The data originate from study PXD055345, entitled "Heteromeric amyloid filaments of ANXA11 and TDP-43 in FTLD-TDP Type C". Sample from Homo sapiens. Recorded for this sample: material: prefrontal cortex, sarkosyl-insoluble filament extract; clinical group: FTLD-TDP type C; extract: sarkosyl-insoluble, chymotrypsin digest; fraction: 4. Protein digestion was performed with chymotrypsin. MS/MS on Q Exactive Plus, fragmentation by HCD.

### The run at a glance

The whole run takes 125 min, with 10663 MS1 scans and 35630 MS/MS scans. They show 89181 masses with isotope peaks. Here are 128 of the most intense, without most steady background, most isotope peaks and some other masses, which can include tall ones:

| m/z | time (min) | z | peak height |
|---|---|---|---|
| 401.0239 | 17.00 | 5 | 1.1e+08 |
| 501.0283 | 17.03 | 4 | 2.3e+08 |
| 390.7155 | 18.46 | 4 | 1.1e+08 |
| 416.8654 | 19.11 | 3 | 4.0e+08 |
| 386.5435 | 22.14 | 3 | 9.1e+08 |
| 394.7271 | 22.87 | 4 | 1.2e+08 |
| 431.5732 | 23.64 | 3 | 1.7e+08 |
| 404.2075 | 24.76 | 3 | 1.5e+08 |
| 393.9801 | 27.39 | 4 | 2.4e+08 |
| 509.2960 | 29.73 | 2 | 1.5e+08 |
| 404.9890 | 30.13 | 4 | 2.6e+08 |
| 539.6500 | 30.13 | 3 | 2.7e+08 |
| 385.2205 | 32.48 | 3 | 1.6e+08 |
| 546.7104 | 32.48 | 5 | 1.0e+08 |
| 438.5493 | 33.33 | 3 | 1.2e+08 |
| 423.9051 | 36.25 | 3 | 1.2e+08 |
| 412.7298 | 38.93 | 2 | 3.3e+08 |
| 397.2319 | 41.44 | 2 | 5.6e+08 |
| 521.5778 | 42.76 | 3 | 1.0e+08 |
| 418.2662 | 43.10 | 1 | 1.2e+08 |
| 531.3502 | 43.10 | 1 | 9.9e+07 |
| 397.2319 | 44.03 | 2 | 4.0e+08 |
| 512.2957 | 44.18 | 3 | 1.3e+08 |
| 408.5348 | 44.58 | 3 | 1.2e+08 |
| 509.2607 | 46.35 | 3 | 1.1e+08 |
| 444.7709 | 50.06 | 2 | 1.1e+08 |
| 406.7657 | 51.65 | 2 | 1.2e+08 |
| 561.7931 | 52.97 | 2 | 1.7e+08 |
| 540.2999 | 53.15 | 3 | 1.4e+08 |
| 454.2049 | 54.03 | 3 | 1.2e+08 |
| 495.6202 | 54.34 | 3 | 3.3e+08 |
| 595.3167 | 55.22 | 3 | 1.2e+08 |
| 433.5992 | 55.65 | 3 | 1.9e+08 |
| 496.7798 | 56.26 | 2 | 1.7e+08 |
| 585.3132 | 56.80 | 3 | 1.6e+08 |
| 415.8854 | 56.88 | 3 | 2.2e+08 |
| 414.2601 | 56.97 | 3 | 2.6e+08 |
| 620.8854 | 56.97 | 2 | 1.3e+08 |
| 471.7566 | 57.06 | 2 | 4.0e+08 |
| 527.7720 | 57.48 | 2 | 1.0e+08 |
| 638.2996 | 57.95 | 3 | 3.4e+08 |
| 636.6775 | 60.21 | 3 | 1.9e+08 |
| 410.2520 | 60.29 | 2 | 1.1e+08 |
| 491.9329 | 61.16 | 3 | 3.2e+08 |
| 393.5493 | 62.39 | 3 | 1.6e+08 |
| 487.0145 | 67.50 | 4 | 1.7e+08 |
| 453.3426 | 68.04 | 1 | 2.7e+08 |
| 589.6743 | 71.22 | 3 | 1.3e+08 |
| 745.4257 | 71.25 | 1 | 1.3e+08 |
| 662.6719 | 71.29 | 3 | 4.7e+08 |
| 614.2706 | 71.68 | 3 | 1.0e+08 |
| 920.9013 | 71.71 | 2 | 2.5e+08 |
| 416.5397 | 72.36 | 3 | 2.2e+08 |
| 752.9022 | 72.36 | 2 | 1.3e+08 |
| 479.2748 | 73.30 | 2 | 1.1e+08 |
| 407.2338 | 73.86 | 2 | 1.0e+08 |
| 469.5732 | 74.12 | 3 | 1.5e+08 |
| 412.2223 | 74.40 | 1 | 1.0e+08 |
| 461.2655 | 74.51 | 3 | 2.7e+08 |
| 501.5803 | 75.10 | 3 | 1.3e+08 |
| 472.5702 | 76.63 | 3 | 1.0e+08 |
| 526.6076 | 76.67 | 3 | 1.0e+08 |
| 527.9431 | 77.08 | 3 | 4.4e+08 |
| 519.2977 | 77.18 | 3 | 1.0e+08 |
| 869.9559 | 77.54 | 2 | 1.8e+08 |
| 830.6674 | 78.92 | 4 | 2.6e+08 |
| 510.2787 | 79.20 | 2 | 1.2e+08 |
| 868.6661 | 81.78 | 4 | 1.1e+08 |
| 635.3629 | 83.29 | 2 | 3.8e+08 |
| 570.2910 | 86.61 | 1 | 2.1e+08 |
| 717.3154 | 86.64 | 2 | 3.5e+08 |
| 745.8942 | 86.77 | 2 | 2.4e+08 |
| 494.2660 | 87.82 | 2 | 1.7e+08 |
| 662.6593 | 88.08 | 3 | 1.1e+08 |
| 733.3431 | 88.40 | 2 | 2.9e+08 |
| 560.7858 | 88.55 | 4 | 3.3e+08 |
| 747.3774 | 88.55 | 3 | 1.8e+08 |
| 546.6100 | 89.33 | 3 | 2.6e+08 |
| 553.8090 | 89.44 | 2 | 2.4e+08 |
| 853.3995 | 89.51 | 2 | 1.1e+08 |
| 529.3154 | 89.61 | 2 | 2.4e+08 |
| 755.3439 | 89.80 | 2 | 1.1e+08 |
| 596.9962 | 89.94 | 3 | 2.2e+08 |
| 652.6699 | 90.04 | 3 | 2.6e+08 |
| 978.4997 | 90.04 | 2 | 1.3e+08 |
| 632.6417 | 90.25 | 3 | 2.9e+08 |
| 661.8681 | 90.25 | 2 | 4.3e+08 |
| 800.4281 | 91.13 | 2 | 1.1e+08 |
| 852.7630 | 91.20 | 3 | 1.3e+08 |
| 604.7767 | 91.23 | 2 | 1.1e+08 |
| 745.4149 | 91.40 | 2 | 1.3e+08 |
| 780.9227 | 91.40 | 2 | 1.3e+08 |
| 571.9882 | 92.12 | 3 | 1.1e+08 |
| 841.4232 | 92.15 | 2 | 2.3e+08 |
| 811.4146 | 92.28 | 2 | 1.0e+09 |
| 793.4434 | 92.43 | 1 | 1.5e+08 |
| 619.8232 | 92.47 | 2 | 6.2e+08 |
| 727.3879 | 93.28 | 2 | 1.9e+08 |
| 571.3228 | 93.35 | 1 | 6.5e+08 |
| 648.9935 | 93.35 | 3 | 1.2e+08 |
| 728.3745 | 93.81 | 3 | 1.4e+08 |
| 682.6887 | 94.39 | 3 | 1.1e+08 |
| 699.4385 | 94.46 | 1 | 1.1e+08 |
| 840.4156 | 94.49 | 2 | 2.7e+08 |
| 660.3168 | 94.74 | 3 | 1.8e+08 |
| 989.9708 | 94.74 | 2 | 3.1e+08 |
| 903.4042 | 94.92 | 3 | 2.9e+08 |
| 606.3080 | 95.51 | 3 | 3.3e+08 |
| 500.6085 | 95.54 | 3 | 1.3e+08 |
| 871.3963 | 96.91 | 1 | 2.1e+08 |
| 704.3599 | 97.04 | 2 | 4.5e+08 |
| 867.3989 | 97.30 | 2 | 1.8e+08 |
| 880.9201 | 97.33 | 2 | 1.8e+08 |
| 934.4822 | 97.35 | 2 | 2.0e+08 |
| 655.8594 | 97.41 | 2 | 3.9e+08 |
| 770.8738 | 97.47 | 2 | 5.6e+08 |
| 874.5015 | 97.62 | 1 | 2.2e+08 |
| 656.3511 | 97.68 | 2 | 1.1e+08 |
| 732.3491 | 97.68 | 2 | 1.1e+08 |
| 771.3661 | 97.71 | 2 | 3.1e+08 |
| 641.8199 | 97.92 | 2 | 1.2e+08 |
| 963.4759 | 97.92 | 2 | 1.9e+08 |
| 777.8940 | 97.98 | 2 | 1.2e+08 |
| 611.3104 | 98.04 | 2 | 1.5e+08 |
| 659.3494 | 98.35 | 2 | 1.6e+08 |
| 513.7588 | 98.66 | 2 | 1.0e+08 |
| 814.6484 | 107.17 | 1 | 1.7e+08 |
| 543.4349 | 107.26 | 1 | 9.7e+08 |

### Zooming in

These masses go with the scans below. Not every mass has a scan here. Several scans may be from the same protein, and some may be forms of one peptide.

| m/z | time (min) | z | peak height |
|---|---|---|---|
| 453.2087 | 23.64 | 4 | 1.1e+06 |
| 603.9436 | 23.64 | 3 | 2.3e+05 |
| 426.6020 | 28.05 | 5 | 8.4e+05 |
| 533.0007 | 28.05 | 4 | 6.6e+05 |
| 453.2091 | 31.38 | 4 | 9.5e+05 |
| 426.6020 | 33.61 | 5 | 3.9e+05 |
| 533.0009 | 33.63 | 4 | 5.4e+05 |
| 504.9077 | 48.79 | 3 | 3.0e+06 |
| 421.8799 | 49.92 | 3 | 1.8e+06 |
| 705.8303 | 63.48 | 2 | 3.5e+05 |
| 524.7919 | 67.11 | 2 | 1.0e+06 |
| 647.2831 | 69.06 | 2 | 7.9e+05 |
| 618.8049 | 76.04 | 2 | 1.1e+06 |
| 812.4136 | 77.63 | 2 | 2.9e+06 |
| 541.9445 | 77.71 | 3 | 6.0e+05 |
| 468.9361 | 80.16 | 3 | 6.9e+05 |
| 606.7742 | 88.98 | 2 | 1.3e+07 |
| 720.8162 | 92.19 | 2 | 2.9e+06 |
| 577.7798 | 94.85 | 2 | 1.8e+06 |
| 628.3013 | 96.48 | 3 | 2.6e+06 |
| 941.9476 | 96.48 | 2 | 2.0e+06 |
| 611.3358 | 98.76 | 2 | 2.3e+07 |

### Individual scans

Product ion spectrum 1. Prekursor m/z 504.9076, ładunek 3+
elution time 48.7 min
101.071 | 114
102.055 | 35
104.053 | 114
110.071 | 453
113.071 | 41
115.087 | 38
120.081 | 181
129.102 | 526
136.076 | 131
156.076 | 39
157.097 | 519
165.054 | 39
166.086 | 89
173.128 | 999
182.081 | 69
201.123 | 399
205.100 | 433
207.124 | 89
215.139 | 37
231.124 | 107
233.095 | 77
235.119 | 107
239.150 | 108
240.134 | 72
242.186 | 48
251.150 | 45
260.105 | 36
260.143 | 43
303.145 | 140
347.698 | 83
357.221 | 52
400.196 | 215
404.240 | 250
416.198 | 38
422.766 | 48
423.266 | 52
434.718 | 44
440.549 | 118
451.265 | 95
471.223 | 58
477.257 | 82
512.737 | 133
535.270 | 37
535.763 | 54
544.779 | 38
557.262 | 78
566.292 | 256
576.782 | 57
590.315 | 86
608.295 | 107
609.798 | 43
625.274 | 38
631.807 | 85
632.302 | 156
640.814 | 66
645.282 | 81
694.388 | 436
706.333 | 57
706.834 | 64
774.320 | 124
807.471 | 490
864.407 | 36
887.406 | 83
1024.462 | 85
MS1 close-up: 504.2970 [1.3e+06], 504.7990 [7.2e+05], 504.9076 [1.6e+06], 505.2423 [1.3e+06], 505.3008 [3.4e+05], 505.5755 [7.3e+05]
Interpretation: TMQKHLEMNPHF, 0.99
From: ATP-dependent RNA helicase A (DHX9, Q08211)
Assigned peaks:
101.071,immonium Q
102.055,immonium E
104.053,immonium M
110.071,immonium H
120.081,immonium F
166.086,y1
205.100,a2
233.095,b2
303.145,y2
400.196,y3
434.718,b7++
471.223,y11+++
512.737,y8++
557.262,b9++
576.782,y9++
608.295,b5-H2O
631.807,y10-H2O++
632.302,y10-NH3++
640.814,y10++
645.282,y5
706.333,y11++
706.834,y11++ isotope
774.320,y6
887.406,y7
1024.462,y8

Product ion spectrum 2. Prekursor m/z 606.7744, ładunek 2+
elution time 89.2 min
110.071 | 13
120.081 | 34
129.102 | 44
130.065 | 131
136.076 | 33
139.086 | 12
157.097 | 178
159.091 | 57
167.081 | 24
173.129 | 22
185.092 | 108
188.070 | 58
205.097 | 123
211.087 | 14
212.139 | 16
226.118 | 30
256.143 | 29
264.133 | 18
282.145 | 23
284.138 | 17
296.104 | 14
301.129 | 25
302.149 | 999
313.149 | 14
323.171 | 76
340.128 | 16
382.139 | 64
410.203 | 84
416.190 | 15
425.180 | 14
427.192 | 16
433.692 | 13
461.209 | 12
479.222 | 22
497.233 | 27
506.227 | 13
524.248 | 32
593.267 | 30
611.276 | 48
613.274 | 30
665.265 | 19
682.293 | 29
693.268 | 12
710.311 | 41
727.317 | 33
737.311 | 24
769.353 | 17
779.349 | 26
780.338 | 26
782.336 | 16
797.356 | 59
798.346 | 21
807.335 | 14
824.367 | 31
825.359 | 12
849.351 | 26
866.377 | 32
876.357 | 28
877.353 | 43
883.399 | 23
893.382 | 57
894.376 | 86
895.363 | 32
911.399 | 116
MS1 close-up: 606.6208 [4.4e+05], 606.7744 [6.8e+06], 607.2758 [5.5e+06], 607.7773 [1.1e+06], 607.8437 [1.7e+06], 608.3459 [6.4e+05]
Interpretation: SPPQSNWNPW, 0.99
From: ATP-dependent RNA helicase A (DHX9, Q08211)
Assigned peaks:
157.097,a2
159.091,immonium W
167.081,b2-H2O
185.092,b2
205.097,y1
226.118,internal PQ
264.133,b3-H2O
282.145,b3
284.138,y2-H2O
301.129,internal NW
302.149,y2
313.149,internal PQS
323.171,internal PPQ
410.203,b4
416.190,y3
427.192,internal PQSN
479.222,b5-H2O
497.233,b5
524.248,internal PPQSN
593.267,b6-H2O
611.276,b6
613.274,internal PQSNW
727.317,internal PQSNWN
779.349,b7-H2O
797.356,b7
883.399,a8
893.382,b8-H2O
894.376,b8-NH3
911.399,b8

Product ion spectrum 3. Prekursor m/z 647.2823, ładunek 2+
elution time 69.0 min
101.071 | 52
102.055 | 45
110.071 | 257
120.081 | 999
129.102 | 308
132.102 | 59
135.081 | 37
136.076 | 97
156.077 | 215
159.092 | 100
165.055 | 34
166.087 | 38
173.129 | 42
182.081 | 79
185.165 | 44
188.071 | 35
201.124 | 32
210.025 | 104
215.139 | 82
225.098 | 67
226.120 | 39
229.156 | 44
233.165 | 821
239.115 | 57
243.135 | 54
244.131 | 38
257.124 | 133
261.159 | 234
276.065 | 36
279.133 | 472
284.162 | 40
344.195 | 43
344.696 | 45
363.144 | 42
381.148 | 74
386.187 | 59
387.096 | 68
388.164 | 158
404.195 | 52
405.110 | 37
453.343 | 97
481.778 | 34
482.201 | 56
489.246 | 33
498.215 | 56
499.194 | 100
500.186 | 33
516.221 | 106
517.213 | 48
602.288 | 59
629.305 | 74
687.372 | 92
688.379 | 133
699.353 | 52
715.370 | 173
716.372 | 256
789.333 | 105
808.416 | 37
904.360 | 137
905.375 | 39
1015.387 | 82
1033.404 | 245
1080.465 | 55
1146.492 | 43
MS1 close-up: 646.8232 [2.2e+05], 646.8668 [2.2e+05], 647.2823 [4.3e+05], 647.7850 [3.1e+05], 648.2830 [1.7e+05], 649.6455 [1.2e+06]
Interpretation: FLEDC[Carbamidomethyl]IQMTH, 0.99
From: ATP-dependent RNA helicase A (DHX9, Q08211)
Assigned peaks:
101.071,immonium Q
102.055,immonium E
110.071,immonium H
120.081,immonium F
156.077,y1
215.139,internal LE-CO
233.165,a2
239.115,y2-H2O
243.135,internal LE
257.124,y2
261.159,b2
276.065,internal DC[Carbamidomethyl]
387.096,internal EDC[Carbamidomethyl]-H2O
388.164,y3
405.110,internal EDC[Carbamidomethyl]
498.215,y4-H2O
499.194,y4-NH3
516.221,y4
517.213,y8++
629.305,y5
789.333,y6
904.360,y7
1015.387,y8-H2O
1033.404,y8
1146.492,y9

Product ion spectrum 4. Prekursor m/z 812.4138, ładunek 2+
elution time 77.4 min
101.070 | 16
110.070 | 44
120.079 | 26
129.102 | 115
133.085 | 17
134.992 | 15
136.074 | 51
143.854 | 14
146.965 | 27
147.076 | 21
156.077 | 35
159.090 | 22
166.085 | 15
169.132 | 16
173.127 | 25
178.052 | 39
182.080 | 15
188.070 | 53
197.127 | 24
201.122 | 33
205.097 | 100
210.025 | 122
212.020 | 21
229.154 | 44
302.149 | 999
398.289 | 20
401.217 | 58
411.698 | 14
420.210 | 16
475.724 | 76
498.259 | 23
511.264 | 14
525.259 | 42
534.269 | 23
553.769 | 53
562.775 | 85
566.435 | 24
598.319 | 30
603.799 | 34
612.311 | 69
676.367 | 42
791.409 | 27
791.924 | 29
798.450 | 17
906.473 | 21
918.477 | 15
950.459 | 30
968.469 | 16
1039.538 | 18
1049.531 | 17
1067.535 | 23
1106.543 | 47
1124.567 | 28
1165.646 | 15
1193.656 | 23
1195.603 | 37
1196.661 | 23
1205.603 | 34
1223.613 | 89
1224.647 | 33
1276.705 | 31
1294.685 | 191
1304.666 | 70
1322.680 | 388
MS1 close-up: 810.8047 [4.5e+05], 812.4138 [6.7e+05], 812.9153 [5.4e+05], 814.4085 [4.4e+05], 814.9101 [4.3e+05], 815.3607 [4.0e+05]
Interpretation: EPSQRQNQVGVVPW, 0.90
From: ATP-dependent RNA helicase A (DHX9, Q08211)
Assigned peaks:
101.070,immonium Q
159.090,immonium W
169.132,internal VP-CO
197.127,internal VP
205.097,y1
302.149,y2
401.217,y3
411.698,b7-H2O++
475.724,b8-H2O++
525.259,b9-H2O++
534.269,b9++
553.769,b10-H2O++
562.775,b10++
603.799,b11-NH3++
612.311,b11++
968.469,b8
1067.535,b9
1106.543,b10-H2O
1205.603,b11-H2O
1223.613,b11
1294.685,a12
1304.666,b12-H2O
1322.680,b12

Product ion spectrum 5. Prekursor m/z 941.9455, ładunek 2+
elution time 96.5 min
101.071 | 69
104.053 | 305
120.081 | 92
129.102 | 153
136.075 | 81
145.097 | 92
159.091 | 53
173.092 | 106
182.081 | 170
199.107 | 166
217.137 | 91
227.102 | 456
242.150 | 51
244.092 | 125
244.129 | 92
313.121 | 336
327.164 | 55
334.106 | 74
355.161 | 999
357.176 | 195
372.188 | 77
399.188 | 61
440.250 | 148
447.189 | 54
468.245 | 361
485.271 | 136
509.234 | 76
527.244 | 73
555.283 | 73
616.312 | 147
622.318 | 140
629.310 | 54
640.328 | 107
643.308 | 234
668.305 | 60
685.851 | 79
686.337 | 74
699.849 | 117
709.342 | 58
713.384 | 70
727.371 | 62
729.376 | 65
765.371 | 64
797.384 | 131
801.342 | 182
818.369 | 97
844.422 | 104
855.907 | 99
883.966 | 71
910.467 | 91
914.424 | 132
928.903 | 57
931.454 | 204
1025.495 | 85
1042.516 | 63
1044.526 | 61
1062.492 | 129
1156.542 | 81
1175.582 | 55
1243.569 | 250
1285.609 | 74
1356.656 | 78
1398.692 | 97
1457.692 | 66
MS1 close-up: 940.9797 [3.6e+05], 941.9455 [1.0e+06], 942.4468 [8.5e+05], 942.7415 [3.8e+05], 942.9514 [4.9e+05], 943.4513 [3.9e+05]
Interpretation: ATPEQISMDLKNELMY, 0.99
From: ATP-dependent RNA helicase A (DHX9, Q08211)
Assigned peaks:
101.071,immonium Q
104.053,immonium M
136.075,immonium Y
145.097,a2
173.092,b2
182.081,y1
242.150,a3
313.121,y2
334.106,internal SMD
355.161,internal PEQ
357.176,internal NEL
372.188,internal KNE
399.188,b4
447.189,internal ISMD
468.245,internal PEQI
485.271,internal LKNE
509.234,b5-H2O
527.244,b5
622.318,b6-H2O
640.328,b6
797.384,y6
855.907,y14++
910.467,y7
1025.495,y8
1156.542,y9
1243.569,y10
1356.656,y11
1457.692,b13

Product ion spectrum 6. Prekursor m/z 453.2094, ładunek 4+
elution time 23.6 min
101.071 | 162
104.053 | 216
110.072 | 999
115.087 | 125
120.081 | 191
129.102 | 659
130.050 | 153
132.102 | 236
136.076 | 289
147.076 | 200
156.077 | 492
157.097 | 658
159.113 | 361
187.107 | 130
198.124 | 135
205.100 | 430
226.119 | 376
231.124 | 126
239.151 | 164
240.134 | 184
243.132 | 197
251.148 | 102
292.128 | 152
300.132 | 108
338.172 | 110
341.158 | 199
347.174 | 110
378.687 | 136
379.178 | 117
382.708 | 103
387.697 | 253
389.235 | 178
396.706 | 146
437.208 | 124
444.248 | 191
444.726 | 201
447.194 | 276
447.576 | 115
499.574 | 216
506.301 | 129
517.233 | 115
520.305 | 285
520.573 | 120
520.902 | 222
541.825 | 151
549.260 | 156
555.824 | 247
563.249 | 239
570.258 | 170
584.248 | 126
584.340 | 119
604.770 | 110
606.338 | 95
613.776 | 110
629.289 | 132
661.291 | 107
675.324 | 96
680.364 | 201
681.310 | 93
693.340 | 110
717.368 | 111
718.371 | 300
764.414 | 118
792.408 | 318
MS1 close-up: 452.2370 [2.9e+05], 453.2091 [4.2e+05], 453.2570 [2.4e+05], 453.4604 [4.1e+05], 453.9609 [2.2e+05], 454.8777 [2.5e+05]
Interpretation: TMQKHLEM[Oxidation]NPHFGSH, 0.90 / TM[Oxidation]QKHLEMNPHFGSH, 0.10
From: ATP-dependent RNA helicase A (DHX9, Q08211)
Assigned peaks under the best match:
101.071,immonium Q
104.053,immonium M
110.072,immonium H
120.081,immonium F
156.077,y1
205.100,a2
292.128,internal FGS
300.132,y3
341.158,y6++
437.208,parent-CH4SO++++
447.194,y4
570.258,y14+++
584.248,y5
604.770,b10-H2O++
613.776,b10++
629.289,y11-CH4SO++
661.291,y11++
681.310,y6

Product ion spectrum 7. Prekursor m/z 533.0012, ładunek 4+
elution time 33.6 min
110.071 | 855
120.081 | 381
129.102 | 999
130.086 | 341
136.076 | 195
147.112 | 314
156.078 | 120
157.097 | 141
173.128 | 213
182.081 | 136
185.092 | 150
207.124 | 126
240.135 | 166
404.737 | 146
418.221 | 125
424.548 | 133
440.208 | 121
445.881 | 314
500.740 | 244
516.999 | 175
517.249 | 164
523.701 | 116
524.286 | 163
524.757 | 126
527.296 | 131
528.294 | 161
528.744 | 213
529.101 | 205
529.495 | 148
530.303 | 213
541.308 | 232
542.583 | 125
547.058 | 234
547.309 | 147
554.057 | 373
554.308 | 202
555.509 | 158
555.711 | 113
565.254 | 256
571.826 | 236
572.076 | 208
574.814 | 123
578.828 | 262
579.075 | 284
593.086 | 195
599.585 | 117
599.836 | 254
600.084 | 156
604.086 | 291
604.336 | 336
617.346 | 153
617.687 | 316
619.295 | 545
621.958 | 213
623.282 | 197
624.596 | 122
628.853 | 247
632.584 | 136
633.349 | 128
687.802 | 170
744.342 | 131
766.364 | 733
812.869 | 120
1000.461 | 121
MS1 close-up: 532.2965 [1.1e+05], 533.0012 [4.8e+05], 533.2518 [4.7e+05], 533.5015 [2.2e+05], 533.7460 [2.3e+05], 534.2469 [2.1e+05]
Relative to scan 6, this peptide measures about 319.17 Da heavier. Moved by the same mass, divided by the ion's charge: scan 6's y3 to 619.295 (y5 here), y4 to 766.364 (y6 here), y6 to 1000.461 (y8 here), y6++ to 500.740 (y8++ here).
Interpretation: TM[Oxidation]QKHLEMNPHFGSHRY, 0.99
From: ATP-dependent RNA helicase A (DHX9, Q08211)
Assigned peaks:
110.071,immonium H
120.081,immonium F
136.076,immonium Y
182.081,y1
185.092,b2-CH4SO
500.740,y8++
516.999,parent-CH4SO++++
517.249,parent-CH4SO++++ isotope
528.744,parent-NH3++++
565.254,b9++
619.295,y5
623.282,y10++
687.802,y11++
744.342,y12++
766.364,y6
812.869,y13++
1000.461,y8

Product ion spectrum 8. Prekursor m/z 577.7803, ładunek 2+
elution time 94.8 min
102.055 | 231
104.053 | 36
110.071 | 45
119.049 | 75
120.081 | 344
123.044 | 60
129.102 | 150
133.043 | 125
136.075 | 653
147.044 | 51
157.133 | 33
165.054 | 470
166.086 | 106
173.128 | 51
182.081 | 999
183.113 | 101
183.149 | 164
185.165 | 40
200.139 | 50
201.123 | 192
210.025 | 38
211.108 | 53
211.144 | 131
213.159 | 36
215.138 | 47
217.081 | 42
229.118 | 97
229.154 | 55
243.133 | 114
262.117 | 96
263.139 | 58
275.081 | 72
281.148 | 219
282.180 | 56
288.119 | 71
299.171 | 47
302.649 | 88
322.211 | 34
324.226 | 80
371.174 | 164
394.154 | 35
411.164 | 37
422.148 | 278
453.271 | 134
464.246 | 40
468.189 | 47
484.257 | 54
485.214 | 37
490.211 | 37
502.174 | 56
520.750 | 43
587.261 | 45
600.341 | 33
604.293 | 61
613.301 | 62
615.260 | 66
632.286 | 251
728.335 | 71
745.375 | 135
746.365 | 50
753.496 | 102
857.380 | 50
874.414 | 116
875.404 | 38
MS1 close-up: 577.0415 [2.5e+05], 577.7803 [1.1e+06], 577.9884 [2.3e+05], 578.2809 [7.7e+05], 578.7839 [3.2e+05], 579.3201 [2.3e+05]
Interpretation: FNC[Carbamidomethyl]PIIEVY, 0.99
From: ATP-dependent RNA helicase A (DHX9, Q08211)
Assigned peaks:
102.055,immonium E
120.081,immonium F
133.043,immonium C(cam)
136.075,immonium Y
182.081,y1
183.149,internal PI-CO
201.123,internal EV-CO
211.108,internal EV-H2O
211.144,internal PI
215.138,internal IE-CO
229.118,internal EV
243.133,internal IE
262.117,b2
263.139,y2-H2O
275.081,internal NC[Carbamidomethyl]
281.148,y2
324.226,internal PII
371.174,internal C[Carbamidomethyl]PI
394.154,a3
422.148,b3
453.271,internal PIIE
484.257,internal C[Carbamidomethyl]PII
485.214,internal NC[Carbamidomethyl]PI
502.174,b4-NH3
604.293,a5
615.260,b5-NH3
632.286,b5
728.335,b6-NH3
745.375,b6
857.380,b7-NH3
874.414,b7

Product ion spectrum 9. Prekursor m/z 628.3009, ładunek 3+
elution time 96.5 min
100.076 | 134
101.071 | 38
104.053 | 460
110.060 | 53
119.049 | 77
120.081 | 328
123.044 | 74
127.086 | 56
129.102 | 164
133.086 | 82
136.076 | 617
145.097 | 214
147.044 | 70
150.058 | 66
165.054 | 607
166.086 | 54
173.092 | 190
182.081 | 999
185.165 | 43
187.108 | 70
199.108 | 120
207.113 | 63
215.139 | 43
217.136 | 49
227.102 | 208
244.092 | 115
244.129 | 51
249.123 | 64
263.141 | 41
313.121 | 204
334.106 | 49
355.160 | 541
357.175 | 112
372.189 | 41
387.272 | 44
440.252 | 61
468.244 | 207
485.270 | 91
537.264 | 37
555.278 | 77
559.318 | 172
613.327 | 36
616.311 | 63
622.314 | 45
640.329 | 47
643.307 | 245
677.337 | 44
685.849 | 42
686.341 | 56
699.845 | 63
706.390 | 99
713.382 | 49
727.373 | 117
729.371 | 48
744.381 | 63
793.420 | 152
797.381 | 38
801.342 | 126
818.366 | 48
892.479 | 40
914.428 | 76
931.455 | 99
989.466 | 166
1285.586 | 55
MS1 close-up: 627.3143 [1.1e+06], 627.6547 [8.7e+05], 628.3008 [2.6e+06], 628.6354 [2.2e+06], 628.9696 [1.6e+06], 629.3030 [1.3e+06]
The same neutral mass as scan 5, at another charge and at about the same time. Recurring here: that scan's b2, b6, y1, y2 and y6.
Interpretation: ATPEQISMDLKNELMY, 0.90
From: ATP-dependent RNA helicase A (DHX9, Q08211)
Assigned peaks:
101.071,immonium Q
104.053,immonium M
136.076,immonium Y
145.097,a2
173.092,b2
182.081,y1
313.121,y2
334.106,internal SMD
355.160,internal PEQ
357.175,internal NEL
372.189,internal KNE
468.244,internal PEQI
485.270,internal LKNE
555.278,internal PEQIS
622.314,b6-H2O
640.329,b6
797.381,y6

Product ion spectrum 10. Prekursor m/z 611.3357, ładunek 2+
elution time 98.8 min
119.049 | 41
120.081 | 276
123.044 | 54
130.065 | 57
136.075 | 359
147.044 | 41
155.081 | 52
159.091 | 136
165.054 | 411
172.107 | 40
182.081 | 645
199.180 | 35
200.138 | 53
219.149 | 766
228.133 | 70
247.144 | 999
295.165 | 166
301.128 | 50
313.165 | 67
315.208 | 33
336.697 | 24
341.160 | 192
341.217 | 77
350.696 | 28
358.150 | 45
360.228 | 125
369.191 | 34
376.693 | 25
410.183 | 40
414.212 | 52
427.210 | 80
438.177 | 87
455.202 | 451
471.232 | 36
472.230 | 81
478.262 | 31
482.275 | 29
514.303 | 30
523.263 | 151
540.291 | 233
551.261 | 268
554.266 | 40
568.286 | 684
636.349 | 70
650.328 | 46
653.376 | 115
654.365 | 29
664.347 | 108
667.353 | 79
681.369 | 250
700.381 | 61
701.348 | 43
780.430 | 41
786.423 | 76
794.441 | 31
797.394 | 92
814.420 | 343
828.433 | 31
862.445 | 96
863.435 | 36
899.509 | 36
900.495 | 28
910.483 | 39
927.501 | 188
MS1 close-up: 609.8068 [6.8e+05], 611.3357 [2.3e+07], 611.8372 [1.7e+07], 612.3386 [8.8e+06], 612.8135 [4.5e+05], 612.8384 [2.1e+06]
Interpretation: VFLPGWNLIY, 0.99
From: ATP-dependent RNA helicase A (DHX9, Q08211)
Assigned peaks:
120.081,immonium F
136.075,immonium Y
155.081,internal PG
159.091,immonium W
182.081,y1
200.138,internal NL-CO
219.149,a2
228.133,internal NL
247.144,b2
295.165,y2
301.128,internal WN
341.160,internal PGW
341.217,internal NLI
358.150,internal GWN
360.228,b3
414.212,internal WNL
455.202,internal PGWN
471.232,internal GWNL
514.303,b5
568.286,internal PGWNL
681.369,internal PGWNLI
700.381,b6
797.394,b7-NH3
814.420,b7
862.445,y7
899.509,a8
910.483,b8-NH3
927.501,b8

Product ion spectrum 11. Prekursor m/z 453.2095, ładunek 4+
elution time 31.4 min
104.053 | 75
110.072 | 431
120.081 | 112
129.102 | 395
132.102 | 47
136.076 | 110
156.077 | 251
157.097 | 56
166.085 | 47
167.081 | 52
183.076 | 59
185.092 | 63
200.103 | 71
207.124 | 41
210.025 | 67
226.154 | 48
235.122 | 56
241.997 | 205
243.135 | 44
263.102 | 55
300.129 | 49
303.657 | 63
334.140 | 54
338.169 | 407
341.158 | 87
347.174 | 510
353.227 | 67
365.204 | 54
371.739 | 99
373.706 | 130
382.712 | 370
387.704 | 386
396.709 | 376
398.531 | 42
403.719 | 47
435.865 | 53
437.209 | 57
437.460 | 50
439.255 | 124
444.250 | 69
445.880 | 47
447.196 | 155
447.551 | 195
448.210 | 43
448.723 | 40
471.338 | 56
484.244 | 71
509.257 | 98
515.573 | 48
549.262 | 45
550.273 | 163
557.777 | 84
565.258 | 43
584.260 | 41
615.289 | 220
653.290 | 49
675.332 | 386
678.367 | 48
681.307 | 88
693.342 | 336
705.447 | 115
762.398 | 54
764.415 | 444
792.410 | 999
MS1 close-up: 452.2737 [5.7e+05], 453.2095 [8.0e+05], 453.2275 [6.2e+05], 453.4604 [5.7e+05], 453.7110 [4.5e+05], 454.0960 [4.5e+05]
Same precursor as scan 6, but 8 min later. A modification may sit on another residue here, which would move the fragments between the two sites. Shared peaks include scan 6's y1, y3, y4, y5, y6 and y6++.
Interpretation: TM[Oxidation]QKHLEMNPHFGSH, 0.65 / TMQKHLEM[Oxidation]NPHFGSH, 0.25
From: ATP-dependent RNA helicase A (DHX9, Q08211)
Assigned peaks under the best match:
104.053,immonium M
110.072,immonium H
120.081,immonium F
156.077,y1
185.092,b2-CH4SO
300.129,y3
341.158,y6++
435.865,y11+++
437.209,parent-CH4SO++++
437.460,parent-CH4SO++++ isotope
447.196,y4
565.258,b9++
584.260,y5
653.290,y11++
681.307,y6

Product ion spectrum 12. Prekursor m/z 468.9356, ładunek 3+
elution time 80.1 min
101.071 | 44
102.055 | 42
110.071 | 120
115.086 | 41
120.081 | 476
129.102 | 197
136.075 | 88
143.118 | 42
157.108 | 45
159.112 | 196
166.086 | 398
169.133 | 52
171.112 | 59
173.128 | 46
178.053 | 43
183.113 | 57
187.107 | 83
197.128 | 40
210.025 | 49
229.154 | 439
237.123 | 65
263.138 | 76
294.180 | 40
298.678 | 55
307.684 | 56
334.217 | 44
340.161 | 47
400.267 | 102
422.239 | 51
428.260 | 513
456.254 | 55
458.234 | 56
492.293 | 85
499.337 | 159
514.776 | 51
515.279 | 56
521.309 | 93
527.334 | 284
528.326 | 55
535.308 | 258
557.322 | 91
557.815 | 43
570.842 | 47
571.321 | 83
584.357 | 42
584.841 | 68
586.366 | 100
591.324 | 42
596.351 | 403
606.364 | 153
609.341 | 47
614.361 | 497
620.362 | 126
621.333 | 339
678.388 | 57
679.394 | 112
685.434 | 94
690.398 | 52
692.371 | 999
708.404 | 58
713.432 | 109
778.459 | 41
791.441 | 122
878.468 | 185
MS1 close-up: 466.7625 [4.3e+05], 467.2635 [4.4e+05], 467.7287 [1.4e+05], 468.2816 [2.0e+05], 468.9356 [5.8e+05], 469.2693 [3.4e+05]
Interpretation: RISAVSVAERVAF, 0.99
From: ATP-dependent RNA helicase A (DHX9, Q08211)
Assigned peaks:
102.055,immonium E
120.081,immonium F
143.118,internal AV-CO
159.112,internal VS-CO
166.086,y1
171.112,internal AV
187.107,internal VS
237.123,y2
298.678,b6-H2O++
307.684,b6++
400.267,a4
428.260,b4
456.254,internal VAER
492.293,y4
499.337,a5
527.334,b5
535.308,b10++
584.841,b11++
586.366,a6
596.351,b6-H2O
614.361,b6
620.362,b12++
621.333,y5
685.434,a7
692.371,y6
713.432,b7
791.441,y7
878.468,y8

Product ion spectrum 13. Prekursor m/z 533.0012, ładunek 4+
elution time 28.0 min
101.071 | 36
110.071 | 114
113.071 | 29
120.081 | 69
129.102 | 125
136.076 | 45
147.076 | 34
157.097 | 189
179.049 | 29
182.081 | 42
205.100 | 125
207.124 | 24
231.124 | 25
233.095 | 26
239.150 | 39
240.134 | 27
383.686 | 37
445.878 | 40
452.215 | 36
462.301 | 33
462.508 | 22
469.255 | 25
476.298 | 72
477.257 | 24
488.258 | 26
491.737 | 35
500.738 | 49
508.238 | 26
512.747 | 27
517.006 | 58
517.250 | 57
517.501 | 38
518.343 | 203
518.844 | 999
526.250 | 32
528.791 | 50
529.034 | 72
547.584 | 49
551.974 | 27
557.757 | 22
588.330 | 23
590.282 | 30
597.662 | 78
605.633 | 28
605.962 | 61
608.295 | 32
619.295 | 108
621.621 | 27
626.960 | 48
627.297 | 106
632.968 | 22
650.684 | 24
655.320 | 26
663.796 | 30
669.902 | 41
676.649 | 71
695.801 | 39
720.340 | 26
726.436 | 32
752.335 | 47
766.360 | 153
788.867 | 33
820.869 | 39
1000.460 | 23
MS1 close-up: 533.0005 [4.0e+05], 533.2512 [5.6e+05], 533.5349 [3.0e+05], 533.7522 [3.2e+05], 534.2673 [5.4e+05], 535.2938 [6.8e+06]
The same precursor as scan 7, but 6 min earlier. A modification may sit on another residue here, which would move the fragments between the two sites. Recurring here: scan 7's y1, y5, y6 and y8++.
Interpretation: TMQKHLEM[Oxidation]NPHFGSHRY, 0.99
From: ATP-dependent RNA helicase A (DHX9, Q08211)
Assigned peaks:
101.071,immonium Q
110.071,immonium H
120.081,immonium F
136.076,immonium Y
182.081,y1
205.100,a2
233.095,b2
383.686,y6++
452.215,y7++
491.737,y8-H2O++
500.738,y8++
508.238,b8++
547.584,y13+++
557.757,y9++
590.282,y14+++
608.295,b5-H2O
619.295,y5
632.968,y15+++
676.649,y16+++
695.801,y11++
720.340,y12-CH4SO++
752.335,y12++
766.360,y6
788.867,y13-CH4SO++
820.869,y13++

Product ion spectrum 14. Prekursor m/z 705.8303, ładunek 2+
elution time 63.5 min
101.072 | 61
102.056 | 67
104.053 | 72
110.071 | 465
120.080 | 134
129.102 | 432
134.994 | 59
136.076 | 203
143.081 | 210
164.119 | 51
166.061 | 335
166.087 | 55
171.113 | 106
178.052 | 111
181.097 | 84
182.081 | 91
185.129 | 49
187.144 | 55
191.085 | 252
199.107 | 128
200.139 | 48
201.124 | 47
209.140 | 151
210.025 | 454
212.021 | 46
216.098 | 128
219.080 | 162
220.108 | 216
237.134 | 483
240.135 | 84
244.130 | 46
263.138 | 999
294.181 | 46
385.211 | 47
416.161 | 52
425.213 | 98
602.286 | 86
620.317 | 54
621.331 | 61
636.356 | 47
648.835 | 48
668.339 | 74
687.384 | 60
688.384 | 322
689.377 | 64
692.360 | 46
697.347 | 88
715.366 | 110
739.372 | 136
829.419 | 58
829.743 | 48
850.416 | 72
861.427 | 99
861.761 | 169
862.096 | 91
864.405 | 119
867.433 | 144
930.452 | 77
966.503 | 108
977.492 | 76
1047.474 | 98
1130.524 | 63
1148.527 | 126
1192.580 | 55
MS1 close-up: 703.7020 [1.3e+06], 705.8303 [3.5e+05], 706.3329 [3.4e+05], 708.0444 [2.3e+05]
Interpretation: SMSQLNEKETPF, 0.99
From: ATP-dependent RNA helicase A (DHX9, Q08211)
Assigned peaks:
101.072,immonium Q
102.056,immonium E
104.053,immonium M
120.080,immonium F
166.087,y1
191.085,a2
219.080,b2
263.138,y2
416.161,b4-H2O
621.331,y5
864.405,y7
977.492,y8
1047.474,b9
1130.524,b10-H2O
1148.527,b10
1192.580,y10
Apparently also in the isolation window: VHPTLSSKEKEIDDC[Carbamidomethyl]LVQAKDRSY, 4+, precursor 705.35. Ions: y1 182.081, b2 237.134, y3 425.213, y5 668.339, y6 739.372, y7 867.433, y8 966.503

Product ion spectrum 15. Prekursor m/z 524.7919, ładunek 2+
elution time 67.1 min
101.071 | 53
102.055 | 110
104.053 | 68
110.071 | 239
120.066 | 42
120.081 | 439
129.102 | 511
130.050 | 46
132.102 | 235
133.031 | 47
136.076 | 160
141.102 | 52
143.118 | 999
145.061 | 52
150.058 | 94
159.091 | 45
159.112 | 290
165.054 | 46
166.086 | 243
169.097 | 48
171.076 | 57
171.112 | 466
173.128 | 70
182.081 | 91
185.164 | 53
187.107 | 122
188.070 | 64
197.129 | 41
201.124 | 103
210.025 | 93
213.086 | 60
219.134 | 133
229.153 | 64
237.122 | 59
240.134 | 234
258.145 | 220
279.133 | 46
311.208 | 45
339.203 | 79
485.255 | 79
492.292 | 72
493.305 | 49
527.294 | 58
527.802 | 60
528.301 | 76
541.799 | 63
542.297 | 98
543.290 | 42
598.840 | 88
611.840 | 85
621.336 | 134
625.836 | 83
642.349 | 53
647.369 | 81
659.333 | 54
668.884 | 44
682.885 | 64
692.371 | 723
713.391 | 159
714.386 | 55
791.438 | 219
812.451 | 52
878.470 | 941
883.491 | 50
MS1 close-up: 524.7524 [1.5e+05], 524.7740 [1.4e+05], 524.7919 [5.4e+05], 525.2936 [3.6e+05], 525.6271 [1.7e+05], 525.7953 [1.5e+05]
Against scan 12, the neutral mass is about 356.22 Da lighter. The peaks in common include scan 12's y1, y2, y4, y5, y6, y7 and y8. Shifted by that mass: that scan's b5 to 171.112 (b2 here), b6 to 258.145 (b3 here).
Interpretation: AVSVAERVAF, 0.99
From: ATP-dependent RNA helicase A (DHX9, Q08211)
Assigned peaks:
102.055,immonium E
120.081,immonium F
143.118,a2
159.112,internal VS-CO
166.086,y1
169.097,internal VS-H2O
171.112,b2
187.107,internal VS
237.122,y2
240.134,b3-H2O
258.145,b3
339.203,b4-H2O
492.292,y4
621.336,y5
692.371,y6
713.391,b7
791.438,y7
878.470,y8
883.491,b9

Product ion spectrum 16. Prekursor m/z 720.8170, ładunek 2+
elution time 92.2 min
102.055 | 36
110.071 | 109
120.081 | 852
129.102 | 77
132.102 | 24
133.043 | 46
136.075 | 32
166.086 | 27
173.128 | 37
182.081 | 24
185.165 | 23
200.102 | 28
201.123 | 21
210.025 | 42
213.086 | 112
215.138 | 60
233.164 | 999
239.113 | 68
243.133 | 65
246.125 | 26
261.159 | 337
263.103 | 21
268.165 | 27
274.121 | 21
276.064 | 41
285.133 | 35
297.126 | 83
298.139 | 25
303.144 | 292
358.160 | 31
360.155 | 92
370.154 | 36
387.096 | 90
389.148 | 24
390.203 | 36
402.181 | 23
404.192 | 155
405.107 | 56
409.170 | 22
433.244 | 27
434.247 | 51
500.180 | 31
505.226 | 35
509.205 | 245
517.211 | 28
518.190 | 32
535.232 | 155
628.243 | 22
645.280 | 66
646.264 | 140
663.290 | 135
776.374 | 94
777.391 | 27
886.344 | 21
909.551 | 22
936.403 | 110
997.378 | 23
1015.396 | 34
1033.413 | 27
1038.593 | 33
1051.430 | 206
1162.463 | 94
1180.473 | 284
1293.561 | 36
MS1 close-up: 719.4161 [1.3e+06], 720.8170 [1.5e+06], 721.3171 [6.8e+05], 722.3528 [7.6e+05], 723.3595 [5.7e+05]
Against scan 3, the neutral mass is about 147.07 Da heavier. Shared peaks include that scan's b2. Moved by the same mass: scan 3's y1 to 303.144 (y2 here), y2 to 404.192 (y3 here), y3 to 535.232 (y4 here), y4 to 663.290 (y5 here), y5 to 776.374 (y6 here).
Interpretation: FLEDC[Carbamidomethyl]IQMTHF, 0.99
From: ATP-dependent RNA helicase A (DHX9, Q08211)
Assigned peaks:
102.055,immonium E
110.071,immonium H
120.081,immonium F
133.043,immonium C(cam)
166.086,y1
215.138,internal LE-CO
233.164,a2
239.113,internal TH
243.133,internal LE
246.125,internal C[Carbamidomethyl]I-CO
261.159,b2
274.121,internal C[Carbamidomethyl]I
276.064,internal DC[Carbamidomethyl]
285.133,y2-H2O
303.144,y2
358.160,internal LED
370.154,internal MTH
387.096,internal EDC[Carbamidomethyl]-H2O
389.148,internal DC[Carbamidomethyl]I
390.203,b3
402.181,internal C[Carbamidomethyl]IQ
404.192,y3
405.107,internal EDC[Carbamidomethyl]
505.226,b4
517.211,y8-H2O++
518.190,internal LEDC[Carbamidomethyl]
535.232,y4
645.280,y5-H2O
646.264,y5-NH3
663.290,y5
776.374,y6
936.403,y7
1033.413,y8-H2O
1051.430,y8
1162.463,y9-H2O
1180.473,y9
1293.561,y10

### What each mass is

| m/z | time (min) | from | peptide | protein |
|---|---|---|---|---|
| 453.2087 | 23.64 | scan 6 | TMQKHLEM[Oxidation]NPHFGSH (site uncertain) | DHX9 |
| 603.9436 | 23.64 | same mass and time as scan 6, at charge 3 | TMQKHLEM[Oxidation]NPHFGSH (site uncertain) | DHX9 |
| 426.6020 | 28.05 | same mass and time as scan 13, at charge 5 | TMQKHLEM[Oxidation]NPHFGSHRY | DHX9 |
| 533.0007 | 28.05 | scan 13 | TMQKHLEM[Oxidation]NPHFGSHRY | DHX9 |
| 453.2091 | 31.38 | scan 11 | TM[Oxidation]QKHLEMNPHFGSH (site uncertain) | DHX9 |
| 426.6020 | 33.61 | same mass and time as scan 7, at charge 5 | TM[Oxidation]QKHLEMNPHFGSHRY | DHX9 |
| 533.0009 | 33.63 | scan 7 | TM[Oxidation]QKHLEMNPHFGSHRY | DHX9 |
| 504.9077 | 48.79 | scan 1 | TMQKHLEMNPHF | DHX9 |
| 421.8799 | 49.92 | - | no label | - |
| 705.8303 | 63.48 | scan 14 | SMSQLNEKETPF | DHX9 |
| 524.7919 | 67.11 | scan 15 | AVSVAERVAF | DHX9 |
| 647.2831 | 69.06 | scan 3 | FLEDC[Carbamidomethyl]IQMTH | DHX9 |
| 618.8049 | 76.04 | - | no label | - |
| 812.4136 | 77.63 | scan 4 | EPSQRQNQVGVVPW | DHX9 |
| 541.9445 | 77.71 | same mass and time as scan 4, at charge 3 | EPSQRQNQVGVVPW | DHX9 |
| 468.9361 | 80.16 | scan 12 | RISAVSVAERVAF | DHX9 |
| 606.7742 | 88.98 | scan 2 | SPPQSNWNPW | DHX9 |
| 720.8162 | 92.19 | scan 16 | FLEDC[Carbamidomethyl]IQMTHF | DHX9 |
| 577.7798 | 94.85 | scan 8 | FNC[Carbamidomethyl]PIIEVY | DHX9 |
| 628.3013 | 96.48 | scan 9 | ATPEQISMDLKNELMY | DHX9 |
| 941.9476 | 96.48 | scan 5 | ATPEQISMDLKNELMY | DHX9 |
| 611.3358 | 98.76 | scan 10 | VFLPGWNLIY | DHX9 |

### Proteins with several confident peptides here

- Scans 1, 2, 3, 4, 5, 6, 7, 8, 9, 10, 11, 12, 13, 14, 15 and 16: 13 peptides of ATP-dependent RNA helicase A (DHX9, Q08211). These scans cover residues 319-342, 355-370, 447-459, 556-564, 574-584, 623-634 and 655-681 of its 1270 residues.